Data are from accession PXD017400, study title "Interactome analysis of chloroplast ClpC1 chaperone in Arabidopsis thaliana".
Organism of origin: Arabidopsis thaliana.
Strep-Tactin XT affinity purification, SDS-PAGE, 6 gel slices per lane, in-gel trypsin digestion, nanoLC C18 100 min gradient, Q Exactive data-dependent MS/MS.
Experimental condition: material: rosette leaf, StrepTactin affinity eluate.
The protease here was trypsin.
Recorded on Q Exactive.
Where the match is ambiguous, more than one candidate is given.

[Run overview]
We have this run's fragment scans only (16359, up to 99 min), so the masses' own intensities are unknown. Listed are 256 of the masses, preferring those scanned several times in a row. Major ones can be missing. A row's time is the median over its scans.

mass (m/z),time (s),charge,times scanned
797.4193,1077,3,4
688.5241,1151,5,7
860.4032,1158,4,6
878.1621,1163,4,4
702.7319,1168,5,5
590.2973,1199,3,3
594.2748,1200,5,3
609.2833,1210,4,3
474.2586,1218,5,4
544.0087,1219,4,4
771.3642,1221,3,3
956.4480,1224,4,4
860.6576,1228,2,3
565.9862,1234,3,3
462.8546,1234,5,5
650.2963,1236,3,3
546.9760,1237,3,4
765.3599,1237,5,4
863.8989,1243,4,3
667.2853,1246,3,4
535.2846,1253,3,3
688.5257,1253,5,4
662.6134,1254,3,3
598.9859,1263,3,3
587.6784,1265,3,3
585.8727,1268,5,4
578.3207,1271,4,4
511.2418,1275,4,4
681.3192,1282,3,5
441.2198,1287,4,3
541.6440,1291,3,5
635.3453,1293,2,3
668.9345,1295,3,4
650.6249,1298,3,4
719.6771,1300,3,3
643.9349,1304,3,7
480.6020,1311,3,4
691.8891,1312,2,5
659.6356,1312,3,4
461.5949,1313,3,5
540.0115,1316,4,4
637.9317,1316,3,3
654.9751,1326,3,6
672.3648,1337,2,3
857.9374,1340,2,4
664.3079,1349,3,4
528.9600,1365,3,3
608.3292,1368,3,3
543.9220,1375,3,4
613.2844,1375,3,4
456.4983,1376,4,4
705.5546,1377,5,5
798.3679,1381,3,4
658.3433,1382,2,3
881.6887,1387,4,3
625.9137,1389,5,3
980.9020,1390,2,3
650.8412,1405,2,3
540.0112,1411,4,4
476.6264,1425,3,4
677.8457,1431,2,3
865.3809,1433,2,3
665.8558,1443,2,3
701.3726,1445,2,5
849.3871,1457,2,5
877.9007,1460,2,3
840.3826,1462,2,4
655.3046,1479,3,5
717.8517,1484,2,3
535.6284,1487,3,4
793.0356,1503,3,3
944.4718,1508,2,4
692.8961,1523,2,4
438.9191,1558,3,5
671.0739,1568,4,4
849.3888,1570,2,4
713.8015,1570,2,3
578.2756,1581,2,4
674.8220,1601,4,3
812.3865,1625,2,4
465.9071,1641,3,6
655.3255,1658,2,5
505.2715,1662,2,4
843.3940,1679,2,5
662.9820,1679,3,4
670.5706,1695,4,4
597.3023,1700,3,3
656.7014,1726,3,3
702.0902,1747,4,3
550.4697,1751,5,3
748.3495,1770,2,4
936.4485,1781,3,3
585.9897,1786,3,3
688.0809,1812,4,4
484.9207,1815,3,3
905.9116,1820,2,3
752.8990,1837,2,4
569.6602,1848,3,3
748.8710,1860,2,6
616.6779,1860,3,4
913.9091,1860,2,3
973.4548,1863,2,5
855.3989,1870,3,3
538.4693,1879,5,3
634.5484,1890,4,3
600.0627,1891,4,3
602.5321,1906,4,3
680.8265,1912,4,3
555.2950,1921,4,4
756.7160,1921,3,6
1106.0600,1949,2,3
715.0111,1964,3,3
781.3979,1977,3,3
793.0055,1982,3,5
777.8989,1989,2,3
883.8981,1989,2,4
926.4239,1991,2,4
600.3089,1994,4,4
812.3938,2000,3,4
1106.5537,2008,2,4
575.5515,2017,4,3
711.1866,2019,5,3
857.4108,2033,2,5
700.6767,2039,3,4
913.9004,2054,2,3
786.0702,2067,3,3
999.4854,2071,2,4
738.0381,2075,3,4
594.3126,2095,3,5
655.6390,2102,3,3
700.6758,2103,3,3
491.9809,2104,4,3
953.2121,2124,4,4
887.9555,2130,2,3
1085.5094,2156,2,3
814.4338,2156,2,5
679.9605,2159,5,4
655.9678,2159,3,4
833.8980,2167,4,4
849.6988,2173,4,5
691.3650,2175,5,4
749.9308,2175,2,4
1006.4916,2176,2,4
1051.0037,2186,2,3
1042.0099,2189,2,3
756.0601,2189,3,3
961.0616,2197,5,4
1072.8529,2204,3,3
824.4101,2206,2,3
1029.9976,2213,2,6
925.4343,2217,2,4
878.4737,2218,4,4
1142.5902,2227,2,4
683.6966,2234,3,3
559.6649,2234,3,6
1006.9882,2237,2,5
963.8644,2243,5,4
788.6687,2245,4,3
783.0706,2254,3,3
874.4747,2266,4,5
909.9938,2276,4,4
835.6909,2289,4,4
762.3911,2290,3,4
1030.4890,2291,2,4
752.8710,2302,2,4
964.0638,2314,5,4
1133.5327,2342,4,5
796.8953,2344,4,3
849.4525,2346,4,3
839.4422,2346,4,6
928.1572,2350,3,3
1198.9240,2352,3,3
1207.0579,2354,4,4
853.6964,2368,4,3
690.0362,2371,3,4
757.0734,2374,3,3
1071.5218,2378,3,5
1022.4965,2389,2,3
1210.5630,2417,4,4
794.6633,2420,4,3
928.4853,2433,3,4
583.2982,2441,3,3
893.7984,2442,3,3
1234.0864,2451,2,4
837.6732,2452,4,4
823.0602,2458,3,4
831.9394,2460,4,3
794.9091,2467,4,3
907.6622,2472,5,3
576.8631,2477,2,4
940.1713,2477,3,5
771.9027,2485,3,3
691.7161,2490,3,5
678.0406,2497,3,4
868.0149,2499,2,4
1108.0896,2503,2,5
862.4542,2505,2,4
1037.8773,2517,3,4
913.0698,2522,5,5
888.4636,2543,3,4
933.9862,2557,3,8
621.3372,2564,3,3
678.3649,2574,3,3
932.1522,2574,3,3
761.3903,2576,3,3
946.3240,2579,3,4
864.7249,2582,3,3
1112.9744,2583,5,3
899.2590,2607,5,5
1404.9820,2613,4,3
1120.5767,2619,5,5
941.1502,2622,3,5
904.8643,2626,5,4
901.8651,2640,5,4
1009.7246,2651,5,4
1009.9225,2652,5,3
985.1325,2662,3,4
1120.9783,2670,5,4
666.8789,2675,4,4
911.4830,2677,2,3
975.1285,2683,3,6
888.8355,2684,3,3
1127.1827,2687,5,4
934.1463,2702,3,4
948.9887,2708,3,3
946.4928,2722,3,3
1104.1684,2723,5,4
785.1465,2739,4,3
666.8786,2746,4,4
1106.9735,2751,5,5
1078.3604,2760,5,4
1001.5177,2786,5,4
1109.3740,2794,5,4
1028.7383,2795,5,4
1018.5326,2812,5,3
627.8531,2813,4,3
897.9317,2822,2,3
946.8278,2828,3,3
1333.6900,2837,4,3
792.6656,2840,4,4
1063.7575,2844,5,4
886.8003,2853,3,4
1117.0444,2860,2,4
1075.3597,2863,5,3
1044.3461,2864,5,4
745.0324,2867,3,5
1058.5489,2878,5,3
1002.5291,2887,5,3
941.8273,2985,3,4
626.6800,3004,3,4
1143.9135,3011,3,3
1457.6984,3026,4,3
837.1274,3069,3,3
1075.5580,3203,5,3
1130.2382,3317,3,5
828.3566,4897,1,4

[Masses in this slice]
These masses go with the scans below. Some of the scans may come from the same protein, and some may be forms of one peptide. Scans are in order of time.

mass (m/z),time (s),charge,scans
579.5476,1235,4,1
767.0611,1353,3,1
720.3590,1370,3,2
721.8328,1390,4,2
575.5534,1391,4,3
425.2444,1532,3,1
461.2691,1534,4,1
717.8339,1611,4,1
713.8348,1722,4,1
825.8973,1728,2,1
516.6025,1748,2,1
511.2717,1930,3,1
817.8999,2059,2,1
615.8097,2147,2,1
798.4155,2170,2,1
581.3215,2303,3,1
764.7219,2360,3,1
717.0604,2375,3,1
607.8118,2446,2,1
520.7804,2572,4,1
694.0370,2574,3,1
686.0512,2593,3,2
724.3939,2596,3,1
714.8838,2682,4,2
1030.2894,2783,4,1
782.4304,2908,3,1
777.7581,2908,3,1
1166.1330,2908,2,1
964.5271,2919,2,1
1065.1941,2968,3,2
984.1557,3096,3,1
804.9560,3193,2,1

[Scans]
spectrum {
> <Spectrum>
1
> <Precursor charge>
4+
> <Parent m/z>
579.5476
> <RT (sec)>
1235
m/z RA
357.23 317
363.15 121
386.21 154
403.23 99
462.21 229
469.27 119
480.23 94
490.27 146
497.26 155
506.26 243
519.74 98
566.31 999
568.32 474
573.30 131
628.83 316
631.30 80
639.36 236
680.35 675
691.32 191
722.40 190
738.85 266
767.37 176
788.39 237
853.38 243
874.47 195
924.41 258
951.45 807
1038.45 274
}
Annotated peaks: b3 = 357.23 | y4-NH3 = 386.21 | y4 = 403.23 | y5 = 490.27 | internal-VM(ox)IH = 497.26 | b5 = 568.32 | b6 = 639.36 | b7-H2O = 722.40 | y14++ = 738.85 | y8 = 767.37 | y15++ = 788.39 | y10 = 951.45
Putative IDs:
  RSLPNATVM(ox)IHQPSGGYSGQAK (0.90)
From: ATP-dependent Clp protease proteolytic subunit 2, mitochondrial (CLPP2, Q9FN42)

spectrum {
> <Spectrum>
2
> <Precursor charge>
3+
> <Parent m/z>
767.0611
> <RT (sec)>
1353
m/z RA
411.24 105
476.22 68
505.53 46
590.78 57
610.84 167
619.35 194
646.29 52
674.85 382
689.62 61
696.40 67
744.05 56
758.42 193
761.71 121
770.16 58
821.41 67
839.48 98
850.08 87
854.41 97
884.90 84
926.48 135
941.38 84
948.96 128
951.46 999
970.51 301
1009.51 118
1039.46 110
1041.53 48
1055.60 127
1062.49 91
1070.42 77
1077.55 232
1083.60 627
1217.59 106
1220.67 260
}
Annotated peaks: b8-H2O++ = 411.24 | y10++ = 476.22 | b11++ = 610.84 | b12++ = 674.85 | b8 = 839.48 | y9 = 854.41 | b18++ = 948.96 | y10 = 951.46 | b9 = 970.51 | b20++ = 1041.53 | y11-NH3 = 1062.49 | b10 = 1083.60 | b11 = 1220.67
Putative IDs:
  RSLPNATVMIHQPSGGYSGQAK (0.90)
From: ATP-dependent Clp protease proteolytic subunit 2, mitochondrial (CLPP2, Q9FN42)

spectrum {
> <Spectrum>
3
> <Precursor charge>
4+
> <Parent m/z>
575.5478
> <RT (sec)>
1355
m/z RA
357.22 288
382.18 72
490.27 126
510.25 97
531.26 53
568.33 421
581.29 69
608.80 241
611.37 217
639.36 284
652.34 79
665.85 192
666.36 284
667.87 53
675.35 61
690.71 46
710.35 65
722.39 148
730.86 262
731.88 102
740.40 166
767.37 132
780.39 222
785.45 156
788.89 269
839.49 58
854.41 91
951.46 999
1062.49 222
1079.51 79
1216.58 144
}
Same neutral mass as scan 2, at another charge and at about the same time. Shared peaks include scan 2's b8, y9 and y10.
Annotated peaks: b3 = 357.22 | y5 = 490.27 | internal-MIHQ = 510.25 | y11-H2O++ = 531.26 | b5 = 568.33 | y12++ = 608.80 | a6 = 611.37 | b6 = 639.36 | b12-H2O++ = 665.85 | b12-NH3++ = 666.36 | y7 = 710.35 | b7-H2O = 722.39 | y14++ = 730.86 | b7 = 740.40 | y8 = 767.37 | y15++ = 780.39 | b8 = 839.49 | y9 = 854.41 | y10 = 951.46 | y11-NH3 = 1062.49 | y11 = 1079.51 | y12 = 1216.58
Putative IDs:
  RSLPNATVMIHQPSGGYSGQAK (0.99)
From: ATP-dependent Clp protease proteolytic subunit 2, mitochondrial (CLPP2, Q9FN42)

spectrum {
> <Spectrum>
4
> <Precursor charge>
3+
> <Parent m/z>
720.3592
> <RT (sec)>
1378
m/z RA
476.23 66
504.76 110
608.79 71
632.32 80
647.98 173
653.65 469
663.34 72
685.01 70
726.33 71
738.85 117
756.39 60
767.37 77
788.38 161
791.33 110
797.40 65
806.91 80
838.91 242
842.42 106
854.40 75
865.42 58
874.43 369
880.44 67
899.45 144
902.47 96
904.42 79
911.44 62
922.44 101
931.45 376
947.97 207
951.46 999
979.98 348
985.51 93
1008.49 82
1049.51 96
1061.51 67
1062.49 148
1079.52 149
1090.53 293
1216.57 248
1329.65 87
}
Against scan 1, the neutral mass is about 156.11 Da lighter. Shared peaks include scan 1's y8, y10, y14++ and y15++.
Annotated peaks: y10++ = 476.23 | y12++ = 608.79 | y19+++ = 653.65 | y14++ = 738.85 | y15-CH4SO++ = 756.39 | y8 = 767.37 | y15++ = 788.38 | y16-CH4SO++ = 806.91 | y16++ = 838.91 | y17-CH4SO++ = 842.42 | y9 = 854.40 | y17-H2O++ = 865.42 | y17++ = 874.43 | y18-CH4SO++ = 899.45 | y18-H2O++ = 922.44 | y18++ = 931.45 | y19-CH4SO++ = 947.97 | y10 = 951.46 | y19++ = 979.98 | y11-NH3 = 1062.49 | y11 = 1079.52 | y12 = 1216.57 | y13 = 1329.65
Putative IDs:
  SLPNATVM(ox)IHQPSGGYSGQAK (0.99)
From: ATP-dependent Clp protease proteolytic subunit 2, mitochondrial (CLPP2, Q9FN42)

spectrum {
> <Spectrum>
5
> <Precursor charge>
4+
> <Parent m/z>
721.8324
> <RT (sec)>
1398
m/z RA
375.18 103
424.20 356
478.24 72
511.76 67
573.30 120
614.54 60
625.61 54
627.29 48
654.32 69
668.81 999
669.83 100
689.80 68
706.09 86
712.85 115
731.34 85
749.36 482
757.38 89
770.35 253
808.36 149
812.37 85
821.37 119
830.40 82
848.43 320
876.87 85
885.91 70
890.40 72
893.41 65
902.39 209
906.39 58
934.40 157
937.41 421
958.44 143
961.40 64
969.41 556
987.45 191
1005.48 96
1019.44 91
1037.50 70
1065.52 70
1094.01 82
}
Annotated peaks: b7++ = 375.18 | b4 = 424.20 | y5 = 573.30 | b7-H2O = 731.34 | b7 = 749.36 | y7 = 821.37 | b8 = 848.43 | y14++ = 876.87 | b16++ = 890.40 | y16-CH4SO++ = 937.41 | y16++ = 969.41
Putative IDs:
  HTGQPLDVVANNM(ox)DRDHFM(ox)TPEEAK (0.90)
From: ATP-dependent Clp protease proteolytic subunit 2, mitochondrial (CLPP2, Q9FN42)

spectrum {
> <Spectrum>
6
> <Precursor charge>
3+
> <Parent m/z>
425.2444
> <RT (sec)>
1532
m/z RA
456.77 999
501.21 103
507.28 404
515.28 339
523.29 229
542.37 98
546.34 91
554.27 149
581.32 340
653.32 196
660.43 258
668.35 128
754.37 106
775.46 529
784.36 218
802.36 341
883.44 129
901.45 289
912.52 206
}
Annotated peaks: y8++ = 456.77 | internal-FTHN(deam) = 501.21 | y9++ = 507.28 | y6 = 660.43 | y7 = 775.46 | b7-H2O = 784.36 | b7 = 802.36 | y8 = 912.52
Putative IDs:
  IFTHN(deam)STIVIK (0.99)
From: Large ribosomal subunit protein uL24c (RPL24, P92959)

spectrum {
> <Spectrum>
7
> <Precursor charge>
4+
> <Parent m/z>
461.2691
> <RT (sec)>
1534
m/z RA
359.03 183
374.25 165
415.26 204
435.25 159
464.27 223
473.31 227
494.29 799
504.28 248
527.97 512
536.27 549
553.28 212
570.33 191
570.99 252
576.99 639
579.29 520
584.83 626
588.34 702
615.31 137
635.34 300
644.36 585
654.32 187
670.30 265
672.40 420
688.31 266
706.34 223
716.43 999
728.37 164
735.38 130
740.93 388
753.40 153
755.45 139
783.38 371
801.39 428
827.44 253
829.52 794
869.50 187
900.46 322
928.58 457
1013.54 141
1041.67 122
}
Annotated peaks: y3 = 374.25 | y7++ = 415.26 | y4 = 473.31 | y13+++ = 494.29 | y14+++ = 527.97 | y5-H2O = 570.33 | y15+++ = 576.99 | y5 = 588.34 | y12++ = 672.40 | y6 = 716.43 | y13++ = 740.93 | b7-H2O = 783.38 | b7 = 801.39 | y7 = 829.52 | y8 = 928.58 | b9 = 1013.54 | y9 = 1041.67
Putative IDs:
  IFTHNSTIVIKDVNLK (0.99)
From: Large ribosomal subunit protein uL24c (RPL24, P92959)

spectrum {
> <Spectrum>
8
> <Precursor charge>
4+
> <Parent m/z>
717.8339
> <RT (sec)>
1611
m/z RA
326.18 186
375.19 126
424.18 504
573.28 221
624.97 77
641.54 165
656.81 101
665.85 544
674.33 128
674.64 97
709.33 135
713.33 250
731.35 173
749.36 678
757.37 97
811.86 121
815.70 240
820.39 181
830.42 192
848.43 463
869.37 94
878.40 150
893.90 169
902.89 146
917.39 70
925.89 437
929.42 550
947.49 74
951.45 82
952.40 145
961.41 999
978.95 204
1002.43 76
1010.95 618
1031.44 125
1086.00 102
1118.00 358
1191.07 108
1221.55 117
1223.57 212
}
Against scan 5, the neutral mass is about 15.99 Da lighter. The peaks in common include that scan's b7, b7++, b8 and y5. Shifted by that mass, divided by the ion's charge: scan 5's y16++ to 961.41.
Annotated peaks: b7++ = 375.19 | y5 = 573.28 | y6 = 674.33 | prec-H2O++++ = 713.33 | b7-H2O = 731.35 | b7 = 749.36 | y13++ = 811.86 | y21+++ = 815.70 | b8-H2O = 830.42 | b8 = 848.43 | y15-CH4SO++ = 893.90 | y15-NH3++ = 917.39 | y15++ = 925.89 | y16-CH4SO++ = 929.42 | b9 = 947.49 | y16-H2O++ = 952.40 | y16++ = 961.41 | y17-CH4SO++ = 978.95 | y17-NH3++ = 1002.43 | y17++ = 1010.95 | y19-CH4SO++ = 1086.00 | y19++ = 1118.00
Putative IDs:
  HTGQPLDVVANNMDRDHFM(ox)TPEEAK (0.65)
  HTGQPLDVVANNM(ox)DRDHFMTPEEAK (0.25)
Positional isomers that this scan does not fully resolve.
From: ATP-dependent Clp protease proteolytic subunit 2, mitochondrial (CLPP2, Q9FN42)

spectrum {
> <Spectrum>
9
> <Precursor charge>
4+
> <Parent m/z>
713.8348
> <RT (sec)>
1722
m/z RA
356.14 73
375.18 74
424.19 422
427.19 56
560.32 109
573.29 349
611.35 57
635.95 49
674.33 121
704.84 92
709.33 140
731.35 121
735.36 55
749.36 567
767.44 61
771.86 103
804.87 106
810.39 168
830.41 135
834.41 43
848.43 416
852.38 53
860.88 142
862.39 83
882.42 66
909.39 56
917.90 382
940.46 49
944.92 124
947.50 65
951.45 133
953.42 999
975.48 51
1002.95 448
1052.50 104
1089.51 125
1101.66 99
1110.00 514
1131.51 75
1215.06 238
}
Relative to scan 5, this peptide measures about 31.99 Da lighter. Recurring here: that scan's b4, b7, b7++, b8 and y5. Moved by the same mass, divided by the ion's charge: that scan's y14++ to 860.88, y16++ to 953.42.
Annotated peaks: b7++ = 375.18 | b4 = 424.19 | y5 = 573.29 | y16+++ = 635.95 | y6 = 674.33 | prec-H2O++++ = 709.33 | b7-H2O = 731.35 | b7 = 749.36 | y21+++ = 810.39 | b8-H2O = 830.41 | b8 = 848.43 | y14++ = 860.88 | b16++ = 882.42 | y15-NH3++ = 909.39 | y15++ = 917.90 | y16-NH3++ = 944.92 | b9 = 947.50 | prec+++ = 951.45 | y16++ = 953.42 | y17++ = 1002.95 | y18++ = 1052.50 | y9 = 1089.51 | y19++ = 1110.00 | b20-H2O++ = 1131.51 | y21++ = 1215.06
Putative IDs:
  HTGQPLDVVANNMDRDHFMTPEEAK (0.90)
From: ATP-dependent Clp protease proteolytic subunit 2, mitochondrial (CLPP2, Q9FN42)

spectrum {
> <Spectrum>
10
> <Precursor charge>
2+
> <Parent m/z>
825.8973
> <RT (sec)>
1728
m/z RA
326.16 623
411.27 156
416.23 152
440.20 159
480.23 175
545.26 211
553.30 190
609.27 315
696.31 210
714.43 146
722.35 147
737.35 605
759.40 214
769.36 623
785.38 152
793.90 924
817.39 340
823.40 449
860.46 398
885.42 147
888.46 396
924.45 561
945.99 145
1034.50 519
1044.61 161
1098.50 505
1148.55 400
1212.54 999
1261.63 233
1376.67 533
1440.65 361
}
Annotated peaks: y4-CH4SO = 416.23 | y4 = 480.23 | b5 = 553.30 | y5 = 609.27 | y6 = 722.35 | y13-CH4SO++ = 737.35 | y7-CH4SO = 759.40 | y13++ = 769.36 | prec-CH4SO++ = 793.90 | prec-NH3++ = 817.39 | y7 = 823.40 | y8-CH4SO = 860.46 | y8 = 924.45 | y9-CH4SO = 1034.50 | y9 = 1098.50 | y10 = 1212.54 | y11-CH4SO = 1261.63 | y12 = 1440.65
Putative IDs:
  LPDLNC(pam)TTIESAM(ox)R (0.90)
From: Large ribosomal subunit protein uL11c (RPL11, Q9MAP3)

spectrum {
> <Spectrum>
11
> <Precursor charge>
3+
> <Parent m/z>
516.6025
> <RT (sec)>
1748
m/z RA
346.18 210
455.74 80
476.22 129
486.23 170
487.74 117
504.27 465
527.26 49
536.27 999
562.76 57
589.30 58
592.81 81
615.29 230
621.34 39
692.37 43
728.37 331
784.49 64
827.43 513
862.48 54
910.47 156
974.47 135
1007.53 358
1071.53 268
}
Annotated peaks: b3-H2O = 346.18 | y8-CH4SO++ = 455.74 | y8++ = 487.74 | y9-CH4SO++ = 504.27 | y9-H2O++ = 527.26 | y9++ = 536.27 | y10++ = 592.81 | y5 = 615.29 | y6 = 728.37 | y7 = 827.43 | y8-CH4SO = 910.47 | y8 = 974.47 | y9-CH4SO = 1007.53 | y9 = 1071.53
Putative IDs:
  YSLIPM(ox)VIEHSSR (0.99)
From: ATP-dependent Clp protease proteolytic subunit 2, mitochondrial (CLPP2, Q9FN42)

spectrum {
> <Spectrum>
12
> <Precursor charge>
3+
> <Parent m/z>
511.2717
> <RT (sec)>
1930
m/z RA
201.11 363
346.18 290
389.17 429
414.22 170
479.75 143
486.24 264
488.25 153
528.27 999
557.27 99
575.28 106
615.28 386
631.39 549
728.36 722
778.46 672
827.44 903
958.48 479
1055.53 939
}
Relative to scan 11, this peptide measures about 15.99 Da lighter. Shared peaks include scan 11's y5, y6 and y7. Shifted by that mass, divided by the ion's charge: that scan's y8 to 958.48, y8++ to 479.75, y9 to 1055.53, y9++ to 528.27.
Annotated peaks: b3-H2O = 346.18 | y7++ = 414.22 | y8++ = 479.75 | y4 = 486.24 | y9++ = 528.27 | y5 = 615.28 | y6 = 728.36 | y7 = 827.44 | y8 = 958.48 | y9 = 1055.53
Putative IDs:
  YSLIPMVIEHSSR (0.99)
From: ATP-dependent Clp protease proteolytic subunit 2, mitochondrial (CLPP2, Q9FN42)

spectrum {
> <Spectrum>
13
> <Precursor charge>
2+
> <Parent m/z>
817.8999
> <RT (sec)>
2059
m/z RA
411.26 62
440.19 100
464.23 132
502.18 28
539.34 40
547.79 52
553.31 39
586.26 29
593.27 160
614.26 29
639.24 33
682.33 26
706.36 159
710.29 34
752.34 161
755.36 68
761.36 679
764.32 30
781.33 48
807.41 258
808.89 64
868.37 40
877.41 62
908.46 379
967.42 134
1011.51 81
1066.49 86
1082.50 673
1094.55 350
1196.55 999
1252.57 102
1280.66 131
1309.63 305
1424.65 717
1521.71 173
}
Against scan 10, the neutral mass is about 15.99 Da lighter. Recurring here: scan 10's b5. Shifted by that mass: scan 10's y4 to 464.23, y5 to 593.27, y6 to 706.36, y7 to 807.41, y8 to 908.46.
Annotated peaks: y4 = 464.23 | b5 = 553.31 | y5 = 593.27 | internal-PDLNC(pam) = 614.26 | y6 = 706.36 | y13++ = 761.36 | y7 = 807.41 | prec-H2O++ = 808.89 | y8 = 908.46 | y9 = 1082.50 | y10 = 1196.55 | y11 = 1309.63 | y12 = 1424.65 | y13 = 1521.71
Putative IDs:
  LPDLNC(pam)TTIESAMR (0.90)
From: Large ribosomal subunit protein uL11c (RPL11, Q9MAP3)

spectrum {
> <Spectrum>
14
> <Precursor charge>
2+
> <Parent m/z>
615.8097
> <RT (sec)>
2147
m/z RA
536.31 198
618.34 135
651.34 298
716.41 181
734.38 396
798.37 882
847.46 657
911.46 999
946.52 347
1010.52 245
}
Annotated peaks: y4 = 536.31 | y5 = 651.34 | y6 = 798.37 | y7-CH4SO = 847.46 | y7 = 911.46 | y8-CH4SO = 946.52 | y8 = 1010.52
Putative IDs:
  GYVIM(ox)DFLEK (0.99)
From: Protein CHLORORESPIRATORY REDUCTION 41, chloroplastic (CRR41, Q9C685)

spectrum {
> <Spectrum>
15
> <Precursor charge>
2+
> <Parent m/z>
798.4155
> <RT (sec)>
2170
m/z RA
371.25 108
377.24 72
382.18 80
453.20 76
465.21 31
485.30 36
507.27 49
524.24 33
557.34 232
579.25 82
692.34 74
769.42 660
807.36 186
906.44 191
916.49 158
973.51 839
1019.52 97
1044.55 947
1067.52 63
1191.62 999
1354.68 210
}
Annotated peaks: y5 = 557.34 | y7 = 769.42 | y8 = 916.49 | y9 = 973.51 | y10 = 1044.55 | y11 = 1191.62 | y12 = 1354.68
Putative IDs:
  VAAYFAGFPDSVPVR (0.99)
From: 3-ketoacyl-CoA thiolase 5, peroxisomal (KAT5, Q570C8)

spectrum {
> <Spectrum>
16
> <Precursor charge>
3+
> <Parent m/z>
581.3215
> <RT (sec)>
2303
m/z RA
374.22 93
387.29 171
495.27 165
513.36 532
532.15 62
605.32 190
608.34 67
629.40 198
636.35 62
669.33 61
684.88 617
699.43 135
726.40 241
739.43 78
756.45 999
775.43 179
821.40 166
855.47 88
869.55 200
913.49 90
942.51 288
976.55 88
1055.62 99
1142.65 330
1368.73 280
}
Annotated peaks: y4 = 513.36 | y10++ = 636.35 | b6-H2O = 669.33 | y11++ = 684.88 | y5 = 699.43 | y6 = 756.45 | y8 = 1055.62 | y9 = 1142.65 | y11 = 1368.73
Putative IDs:
  ILM(ox)PESWIGWPLRK (0.99)
From: NAD(P)H-quinone oxidoreductase subunit J, chloroplastic (ndhJ, P56754)

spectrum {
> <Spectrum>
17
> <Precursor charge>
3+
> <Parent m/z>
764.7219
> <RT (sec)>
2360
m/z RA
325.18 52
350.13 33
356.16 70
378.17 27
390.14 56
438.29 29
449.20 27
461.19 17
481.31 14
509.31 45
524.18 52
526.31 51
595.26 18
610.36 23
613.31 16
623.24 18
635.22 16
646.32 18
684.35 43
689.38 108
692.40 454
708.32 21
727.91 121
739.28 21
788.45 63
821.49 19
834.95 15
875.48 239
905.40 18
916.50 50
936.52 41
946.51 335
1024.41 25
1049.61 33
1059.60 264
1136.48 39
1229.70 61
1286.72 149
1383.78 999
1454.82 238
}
Annotated peaks: internal-YDV = 378.17 | b3 = 390.14 | b4 = 461.19 | internal-C(pam)AYD = 524.18 | y4 = 526.31 | y5 = 689.38 | y13++ = 692.40 | y14++ = 727.91 | b6 = 739.28 | y6 = 788.45 | y16++ = 834.95 | y7 = 875.48 | y17++ = 916.50 | y8 = 946.51 | y9 = 1059.60 | y11 = 1229.70 | y12 = 1286.72 | y13 = 1383.78 | y14 = 1454.82
Putative IDs:
  SQC(pam)AYDVAPGGLLASVYHLTR (0.70)
From: NAD(P)H-quinone oxidoreductase subunit J, chloroplastic (ndhJ, P56754), if the peptide is right

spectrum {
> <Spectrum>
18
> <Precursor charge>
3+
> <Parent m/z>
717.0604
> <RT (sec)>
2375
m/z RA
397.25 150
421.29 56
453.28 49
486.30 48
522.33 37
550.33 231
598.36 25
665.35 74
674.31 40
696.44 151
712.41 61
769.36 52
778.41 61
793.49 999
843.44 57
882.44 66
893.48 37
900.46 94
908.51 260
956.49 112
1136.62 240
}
Annotated peaks: y7++ = 397.25 | internal-PPILE = 550.33 | b7 = 598.36 | y6 = 696.44 | b8 = 712.41 | y7 = 793.49 | b9 = 843.44 | b10-H2O = 882.44 | b10 = 900.46 | y8 = 908.51 | y10 = 1136.62
Putative IDs:
  IIAGTAANMGIDIDPPILEPK (0.90)
From: Large ribosomal subunit protein uL11c (RPL11, Q9MAP3)

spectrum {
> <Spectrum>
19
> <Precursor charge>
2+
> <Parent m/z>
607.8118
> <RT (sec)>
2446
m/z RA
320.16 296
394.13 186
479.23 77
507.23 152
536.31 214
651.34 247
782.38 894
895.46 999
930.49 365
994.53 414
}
Against scan 14, this peptide measures about 16.00 Da lighter. The peaks in common include scan 14's y4 and y5. Moved by the same mass: that scan's y6 to 782.38, y7 to 895.46, y8 to 994.53.
Annotated peaks: b3 = 320.16 | internal-IMDF = 507.23 | y4 = 536.31 | y5 = 651.34 | y6 = 782.38 | y7 = 895.46 | y8 = 994.53
Putative IDs:
  GYVIMDFLEK (0.99)
From: Protein CHLORORESPIRATORY REDUCTION 41, chloroplastic (CRR41, Q9C685)

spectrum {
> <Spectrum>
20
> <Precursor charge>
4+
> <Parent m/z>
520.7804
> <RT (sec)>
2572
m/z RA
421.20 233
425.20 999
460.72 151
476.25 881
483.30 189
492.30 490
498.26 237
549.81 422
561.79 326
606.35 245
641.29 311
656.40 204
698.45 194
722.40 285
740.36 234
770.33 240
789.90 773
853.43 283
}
Annotated peaks: y8-H2O++ = 483.30 | y8++ = 492.30 | y9++ = 549.81 | y10++ = 606.35 | b6 = 641.29 | y6 = 698.45 | b13++ = 740.36 | b7 = 770.33 | y13++ = 789.90
Putative IDs:
  AFGIIDEVIDERPLELVK + an aluminium ion in place of three protons (+23.958 Da) (site open) (0.40)
From: ATP-dependent Clp protease proteolytic subunit 2, mitochondrial (CLPP2, Q9FN42), if the peptide is right

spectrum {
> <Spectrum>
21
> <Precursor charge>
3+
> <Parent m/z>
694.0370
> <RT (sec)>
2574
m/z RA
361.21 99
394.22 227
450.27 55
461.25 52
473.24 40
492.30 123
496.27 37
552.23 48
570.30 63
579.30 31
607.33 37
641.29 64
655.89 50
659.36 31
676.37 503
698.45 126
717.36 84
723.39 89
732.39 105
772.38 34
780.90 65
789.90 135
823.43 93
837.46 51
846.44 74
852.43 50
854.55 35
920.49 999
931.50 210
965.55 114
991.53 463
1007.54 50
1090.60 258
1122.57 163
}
Annotated peaks: y8++ = 492.30 | y11-NH3++ = 659.36 | y6 = 698.45 | y12-H2O++ = 723.39 | y12++ = 732.39 | y13-H2O++ = 780.90 | y13++ = 789.90 | y14++ = 846.44 | b15-H2O++ = 852.43 | y7 = 854.55 | y16++ = 931.50 | y9 = 1122.57
Putative IDs:
  AFGIIDEVIDERPLELVK with an aluminium ion in place of three protons (+23.958 Da); the site is not settled (0.40)
From: ATP-dependent Clp protease proteolytic subunit 2, mitochondrial (CLPP2, Q9FN42), if the peptide is right

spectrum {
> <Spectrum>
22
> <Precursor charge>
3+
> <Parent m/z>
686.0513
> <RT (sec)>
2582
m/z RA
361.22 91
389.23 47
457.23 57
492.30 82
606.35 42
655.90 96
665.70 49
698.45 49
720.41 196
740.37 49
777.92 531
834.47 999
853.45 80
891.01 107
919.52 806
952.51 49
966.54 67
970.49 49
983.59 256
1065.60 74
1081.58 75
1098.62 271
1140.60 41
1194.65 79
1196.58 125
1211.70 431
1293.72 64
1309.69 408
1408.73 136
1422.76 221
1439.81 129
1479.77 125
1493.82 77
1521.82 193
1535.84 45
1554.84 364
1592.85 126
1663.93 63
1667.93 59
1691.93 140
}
Annotated peaks: a4 = 361.22 | b4 = 389.23 | internal-IDEV = 457.23 | y8++ = 492.30 | y10++ = 606.35 | y11++ = 655.90 | y6 = 698.45 | y12++ = 720.41 | y13++ = 777.92 | y14++ = 834.47 | y15++ = 891.01 | y16++ = 919.52 | y8 = 983.59 | y9-NH3 = 1081.58 | y9 = 1098.62 | y10 = 1211.70 | y12 = 1439.81 | y13 = 1554.84 | y14 = 1667.93
Putative IDs:
  AFGIIDEVIDERPLELVK (0.99)
From: ATP-dependent Clp protease proteolytic subunit 2, mitochondrial (CLPP2, Q9FN42)

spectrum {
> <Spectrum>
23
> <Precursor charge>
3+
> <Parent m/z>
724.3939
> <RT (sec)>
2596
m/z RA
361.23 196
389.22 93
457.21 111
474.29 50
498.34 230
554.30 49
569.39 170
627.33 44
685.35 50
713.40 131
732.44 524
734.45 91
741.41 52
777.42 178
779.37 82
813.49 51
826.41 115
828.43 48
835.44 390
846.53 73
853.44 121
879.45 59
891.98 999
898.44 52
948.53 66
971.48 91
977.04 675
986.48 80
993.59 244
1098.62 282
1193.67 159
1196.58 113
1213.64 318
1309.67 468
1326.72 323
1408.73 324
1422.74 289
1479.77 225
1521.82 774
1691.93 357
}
Relative to scan 22, this peptide measures about 115.03 Da heavier. Recurring here: that scan's b4. Moved by the same mass, divided by the ion's charge: scan 22's y8 to 1098.62 (y9 here), y9 to 1213.64 (y10 here), y10 to 1326.72 (y11 here), y11++ to 713.40 (y12++ here), y13++ to 835.44 (y14++ here).
Annotated peaks: b4 = 389.22 | y4 = 474.29 | y12++ = 713.40 | y14++ = 835.44 | y15++ = 891.98 | y16++ = 948.53 | y17++ = 977.04 | y9 = 1098.62 | y10 = 1213.64 | y11 = 1326.72
Putative IDs:
  AFGIIDEVIDERPLELVKD (0.99)
From: ATP-dependent Clp protease proteolytic subunit 2, mitochondrial (CLPP2, Q9FN42)

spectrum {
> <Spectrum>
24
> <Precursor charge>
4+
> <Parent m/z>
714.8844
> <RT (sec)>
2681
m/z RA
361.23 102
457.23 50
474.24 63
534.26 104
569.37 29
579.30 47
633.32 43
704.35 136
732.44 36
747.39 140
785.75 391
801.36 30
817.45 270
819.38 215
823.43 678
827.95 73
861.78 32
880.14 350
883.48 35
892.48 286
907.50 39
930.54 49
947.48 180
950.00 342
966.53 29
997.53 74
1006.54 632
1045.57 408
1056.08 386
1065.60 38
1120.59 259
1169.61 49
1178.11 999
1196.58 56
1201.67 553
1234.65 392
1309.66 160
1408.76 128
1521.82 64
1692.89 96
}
Compared with scan 23, this peptide measures about 685.35 Da heavier. Shifted by that mass, divided by the ion's charge: scan 23's y12++ to 1056.08 (y19++ here), y14++ to 1178.11 (y21++ here), y15++ to 1234.65 (y22++ here).
Annotated peaks: internal-IDEV = 457.23 | y9++ = 474.24 | y5 = 534.26 | y6 = 633.32 | y7 = 704.35 | y20+++ = 747.39 | y21+++ = 785.75 | y8-H2O = 801.36 | y8 = 819.38 | y22+++ = 823.43 | y15++ = 827.95 | y24+++ = 880.14 | y16-H2O++ = 883.48 | y16++ = 892.48 | y9 = 947.48 | y17++ = 950.00 | y18-H2O++ = 997.53 | y18++ = 1006.54 | y19++ = 1056.08 | y20++ = 1120.59 | y21-NH3++ = 1169.61 | y21++ = 1178.11 | y22++ = 1234.65
Putative IDs:
  AFGIIDEVIDERPLELVKDAVGNESK (0.99)
From: ATP-dependent Clp protease proteolytic subunit 2, mitochondrial (CLPP2, Q9FN42)

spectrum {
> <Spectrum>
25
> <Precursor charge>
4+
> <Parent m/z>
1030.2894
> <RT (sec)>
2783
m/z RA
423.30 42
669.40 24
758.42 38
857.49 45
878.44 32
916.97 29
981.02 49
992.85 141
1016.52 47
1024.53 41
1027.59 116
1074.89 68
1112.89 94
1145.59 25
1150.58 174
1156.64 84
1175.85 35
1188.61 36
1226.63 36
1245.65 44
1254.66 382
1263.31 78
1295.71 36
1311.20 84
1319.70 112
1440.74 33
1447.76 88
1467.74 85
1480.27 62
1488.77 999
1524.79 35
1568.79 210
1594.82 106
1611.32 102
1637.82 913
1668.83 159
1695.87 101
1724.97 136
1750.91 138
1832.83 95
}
Annotated peaks: b6 = 669.40 | y6 = 758.42 | y7 = 857.49 | y15++ = 916.97 | y25+++ = 992.85 | y26+++ = 1016.52 | y9 = 1027.59 | y29+++ = 1112.89 | y30+++ = 1150.58 | y10 = 1156.64 | y21-H2O++ = 1245.65 | y21++ = 1254.66 | y22++ = 1311.20 | y11 = 1319.70 | y12 = 1447.76 | y25-NH3++ = 1480.27 | y25++ = 1488.77 | y13 = 1594.82 | y28++ = 1611.32 | y29++ = 1668.83 | y14 = 1695.87
Putative IDs:
  TLVQNLLDSSAPEELPNHLTLHTFQYEGLVNQIIDR (0.90)
From: Small ribosomal subunit protein uS4c (rps4, P56799)

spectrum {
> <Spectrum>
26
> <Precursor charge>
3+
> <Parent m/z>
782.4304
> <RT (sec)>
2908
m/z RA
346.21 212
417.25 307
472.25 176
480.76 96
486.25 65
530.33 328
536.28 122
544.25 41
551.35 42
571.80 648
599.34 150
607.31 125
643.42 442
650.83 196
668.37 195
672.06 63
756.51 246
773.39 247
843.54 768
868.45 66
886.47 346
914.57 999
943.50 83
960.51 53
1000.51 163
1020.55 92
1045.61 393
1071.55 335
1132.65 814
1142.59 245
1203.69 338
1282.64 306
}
Annotated peaks: y4 = 346.21 | y5 = 417.25 | b5 = 486.25 | y6 = 530.33 | b6 = 599.34 | y7 = 643.42 | y8 = 756.51 | b7 = 773.39 | y9 = 843.54 | b8-H2O = 868.45 | b8 = 886.47 | y10 = 914.57 | b9 = 943.50 | y11 = 1045.61 | b10 = 1071.55 | y12 = 1132.65 | b11 = 1142.59 | y13 = 1203.69 | b13-H2O = 1282.64
Putative IDs:
  SPISTIC(pam)LGQAASMASLLLAAGAK (0.85)
From: ATP-dependent Clp protease proteolytic subunit 2, mitochondrial (CLPP2, Q9FN42)

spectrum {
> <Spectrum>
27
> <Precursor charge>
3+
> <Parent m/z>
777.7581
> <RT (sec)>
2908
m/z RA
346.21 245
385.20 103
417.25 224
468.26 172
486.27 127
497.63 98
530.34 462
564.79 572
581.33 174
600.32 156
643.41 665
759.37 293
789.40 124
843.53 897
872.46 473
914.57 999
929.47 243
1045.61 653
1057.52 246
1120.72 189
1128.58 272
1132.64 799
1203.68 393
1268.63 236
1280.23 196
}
Compared with scan 26, this peptide measures about 14.02 Da lighter. Recurring here: that scan's y4, y6, y7, y9, y10, y11, y12 and y13. Moved by the same mass: scan 26's b7 to 759.37, b8 to 872.46, b9 to 929.47, b10 to 1057.52, b11 to 1128.58.
Annotated peaks: y4 = 346.21 | y6 = 530.34 | b6-H2O = 581.33 | y7 = 643.41 | b7 = 759.37 | y9 = 843.53 | b8 = 872.46 | y10 = 914.57 | b9 = 929.47 | y11 = 1045.61 | b10 = 1057.52 | b11 = 1128.58 | y12 = 1132.64 | y13 = 1203.68 | b13-H2O = 1268.63
Putative IDs:
  SPISTIC(cam)LGQAASMASLLLAAGAK (0.98)
From: ATP-dependent Clp protease proteolytic subunit 2, mitochondrial (CLPP2, Q9FN42)

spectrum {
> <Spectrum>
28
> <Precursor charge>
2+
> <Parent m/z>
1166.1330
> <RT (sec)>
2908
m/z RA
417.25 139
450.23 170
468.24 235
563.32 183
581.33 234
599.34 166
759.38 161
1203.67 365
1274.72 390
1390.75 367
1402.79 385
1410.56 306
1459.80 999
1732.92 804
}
Relative to scan 26, the neutral mass is about 14.02 Da lighter. The peaks in common include that scan's b6, y5 and y13. Moved by the same mass: that scan's b7 to 759.38.
Annotated peaks: y5 = 417.25 | b5-H2O = 468.24 | b6-H2O = 581.33 | b6 = 599.34 | b7 = 759.38 | y13 = 1203.67 | y14 = 1274.72 | y15 = 1402.79 | y16 = 1459.80 | y18 = 1732.92
Putative IDs:
  SPISTIC(cam)LGQAASMASLLLAAGAK (0.90)
From: ATP-dependent Clp protease proteolytic subunit 2, mitochondrial (CLPP2, Q9FN42)

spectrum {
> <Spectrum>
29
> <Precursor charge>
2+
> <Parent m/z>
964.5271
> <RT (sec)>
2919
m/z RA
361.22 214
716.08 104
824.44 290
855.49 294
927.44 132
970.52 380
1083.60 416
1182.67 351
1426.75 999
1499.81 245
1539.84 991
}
Against scan 22, this peptide measures about 128.09 Da lighter. Shifted by that mass: scan 22's y8 to 855.49 (y7 here), y9 to 970.52 (y8 here), y10 to 1083.60 (y9 here), y13 to 1426.75 (y12 here), y14 to 1539.84 (y13 here).
Annotated peaks: y7 = 855.49 | y8 = 970.52 | y9 = 1083.60 | y10 = 1182.67 | y12 = 1426.75 | y13 = 1539.84
Putative IDs:
  AFGIIDEVIDERPLELV (0.90)
From: ATP-dependent Clp protease proteolytic subunit 2, mitochondrial (CLPP2, Q9FN42)

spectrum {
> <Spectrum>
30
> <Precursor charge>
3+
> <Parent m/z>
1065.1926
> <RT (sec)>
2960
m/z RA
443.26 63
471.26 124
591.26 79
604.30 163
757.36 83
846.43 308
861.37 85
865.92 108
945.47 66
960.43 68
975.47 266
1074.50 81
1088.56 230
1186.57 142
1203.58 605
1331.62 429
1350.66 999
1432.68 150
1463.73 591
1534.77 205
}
Annotated peaks: a5 = 443.26 | b5 = 471.26 | b14-H2O++ = 757.36 | y7 = 846.43 | b16++ = 865.92 | b9 = 945.47 | y8 = 975.47 | b10 = 1074.50 | y9 = 1088.56 | y10-NH3 = 1186.57 | y10 = 1203.58 | b12 = 1331.62 | y11 = 1350.66 | y12 = 1463.73 | y13 = 1534.77
Putative IDs:
  DKGVAPTEFEEQVTQALFDLENTNQELK (0.90)
From: Small ribosomal subunit protein eS7y (RPS7B, Q9M885)

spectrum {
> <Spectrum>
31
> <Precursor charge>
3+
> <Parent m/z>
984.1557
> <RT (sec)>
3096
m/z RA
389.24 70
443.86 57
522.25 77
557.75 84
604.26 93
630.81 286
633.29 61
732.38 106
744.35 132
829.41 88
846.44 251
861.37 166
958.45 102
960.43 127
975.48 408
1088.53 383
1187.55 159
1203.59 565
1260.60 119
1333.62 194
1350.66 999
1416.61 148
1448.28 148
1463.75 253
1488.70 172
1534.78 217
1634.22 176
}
Relative to scan 30, this peptide measures about 243.11 Da lighter. Recurring here: scan 30's y7, y8, y10, y11, y12 and y13.
Annotated peaks: y3 = 389.24 | internal-PTEFE = 604.26 | y6 = 732.38 | y7-NH3 = 829.41 | y7 = 846.44 | y8-NH3 = 958.45 | b9 = 960.43 | y8 = 975.48 | b11 = 1187.55 | y10 = 1203.59 | y11-NH3 = 1333.62 | y11 = 1350.66 | y12 = 1463.75 | y13 = 1534.78
Putative IDs:
  GVAPTEFEEQVTQALFDLENTNQELK (0.90)
From: Small ribosomal subunit protein eS7y (RPS7B, Q9M885)

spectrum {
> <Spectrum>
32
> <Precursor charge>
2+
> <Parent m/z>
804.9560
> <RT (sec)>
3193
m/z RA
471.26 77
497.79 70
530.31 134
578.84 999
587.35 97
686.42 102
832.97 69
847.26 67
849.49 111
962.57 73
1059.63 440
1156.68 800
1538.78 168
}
Annotated peaks: internal-PPLY = 471.26 | y9++ = 530.31 | y10++ = 578.84 | y5 = 587.35 | y6 = 686.42 | y7 = 849.49 | y8 = 962.57 | y9 = 1059.63 | y10 = 1156.68
Putative IDs:
  (pyro)-QLDLPPLYVADLIR (0.90)
From: RNA pseudouridine synthase 6, chloroplastic (At4g21770, Q9SVS0)

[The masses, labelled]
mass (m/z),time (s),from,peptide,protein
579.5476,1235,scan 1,RSLPNATVM(ox)IHQPSGGYSGQAK,CLPP2
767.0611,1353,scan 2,RSLPNATVMIHQPSGGYSGQAK,CLPP2
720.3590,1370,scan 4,SLPNATVM(ox)IHQPSGGYSGQAK,CLPP2
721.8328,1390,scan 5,HTGQPLDVVANNM(ox)DRDHFM(ox)TPEEAK,CLPP2
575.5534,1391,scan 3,RSLPNATVMIHQPSGGYSGQAK,CLPP2
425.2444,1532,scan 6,IFTHN(deam)STIVIK,RPL24
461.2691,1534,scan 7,IFTHNSTIVIKDVNLK,RPL24
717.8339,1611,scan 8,HTGQPLDVVANNMDRDHFM(ox)TPEEAK (site uncertain),CLPP2
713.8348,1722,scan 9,HTGQPLDVVANNMDRDHFMTPEEAK,CLPP2
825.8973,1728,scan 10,LPDLNC(pam)TTIESAM(ox)R,RPL11
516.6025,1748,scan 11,YSLIPM(ox)VIEHSSR,CLPP2
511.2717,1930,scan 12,YSLIPMVIEHSSR,CLPP2
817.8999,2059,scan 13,LPDLNC(pam)TTIESAMR,RPL11
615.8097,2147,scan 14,GYVIM(ox)DFLEK,CRR41
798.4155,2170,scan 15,VAAYFAGFPDSVPVR,KAT5
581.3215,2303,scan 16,ILM(ox)PESWIGWPLRK,ndhJ
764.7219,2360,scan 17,SQC(pam)AYDVAPGGLLASVYHLTR (uncertain),"ndhJ, if the peptide is right"
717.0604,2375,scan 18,IIAGTAANMGIDIDPPILEPK,RPL11
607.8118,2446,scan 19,GYVIMDFLEK,CRR41
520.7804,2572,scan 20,"AFGIIDEVIDERPLELVK and an aluminium ion in place of three protons (+23.958 Da), position not fixed by the fragments (only a guess)","CLPP2, if the peptide is right"
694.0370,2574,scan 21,"AFGIIDEVIDERPLELVK plus an aluminium ion in place of three protons (+23.958 Da), site not determined (only a guess)","CLPP2, if the peptide is right"
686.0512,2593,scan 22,AFGIIDEVIDERPLELVK,CLPP2
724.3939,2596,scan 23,AFGIIDEVIDERPLELVKD,CLPP2
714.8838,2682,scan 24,AFGIIDEVIDERPLELVKDAVGNESK,CLPP2
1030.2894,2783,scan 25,TLVQNLLDSSAPEELPNHLTLHTFQYEGLVNQIIDR,rps4
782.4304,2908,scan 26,SPISTIC(pam)LGQAASMASLLLAAGAK,CLPP2
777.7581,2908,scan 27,SPISTIC(cam)LGQAASMASLLLAAGAK,CLPP2
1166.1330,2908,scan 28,SPISTIC(cam)LGQAASMASLLLAAGAK,CLPP2
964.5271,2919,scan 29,AFGIIDEVIDERPLELV,CLPP2
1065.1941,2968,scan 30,DKGVAPTEFEEQVTQALFDLENTNQELK,RPS7B
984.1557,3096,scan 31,GVAPTEFEEQVTQALFDLENTNQELK,RPS7B
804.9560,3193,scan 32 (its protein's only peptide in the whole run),(pyro)-QLDLPPLYVADLIR,At4g21770 (rests on one peptide)

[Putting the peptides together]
- Scans 1, 2, 3, 4, 5, 8, 9, 11, 12, 22, 23, 24, 26, 27, 28 and 29: 9 peptides of ATP-dependent Clp protease proteolytic subunit 2, mitochondrial (CLPP2, Q9FN42). These scans cover residues 30-42, 115-138, 142-163 and 186-236 of its 241 residues. Scans 20 and 21 may belong here too.
- Scans 6 and 7: 2 peptides of Large ribosomal subunit protein uL24c (RPL24, P92959). These scans cover residues 96-111 of its 198 residues.
- Scans 10, 13 and 18: 2 peptides of Large ribosomal subunit protein uL11c (RPL11, Q9MAP3). These scans cover residues 182-216 of its 222 residues.
- Scans 30 and 31: 2 peptides of Small ribosomal subunit protein eS7y (RPS7B, Q9M885). These scans cover residues 11-38 of its 191 residues.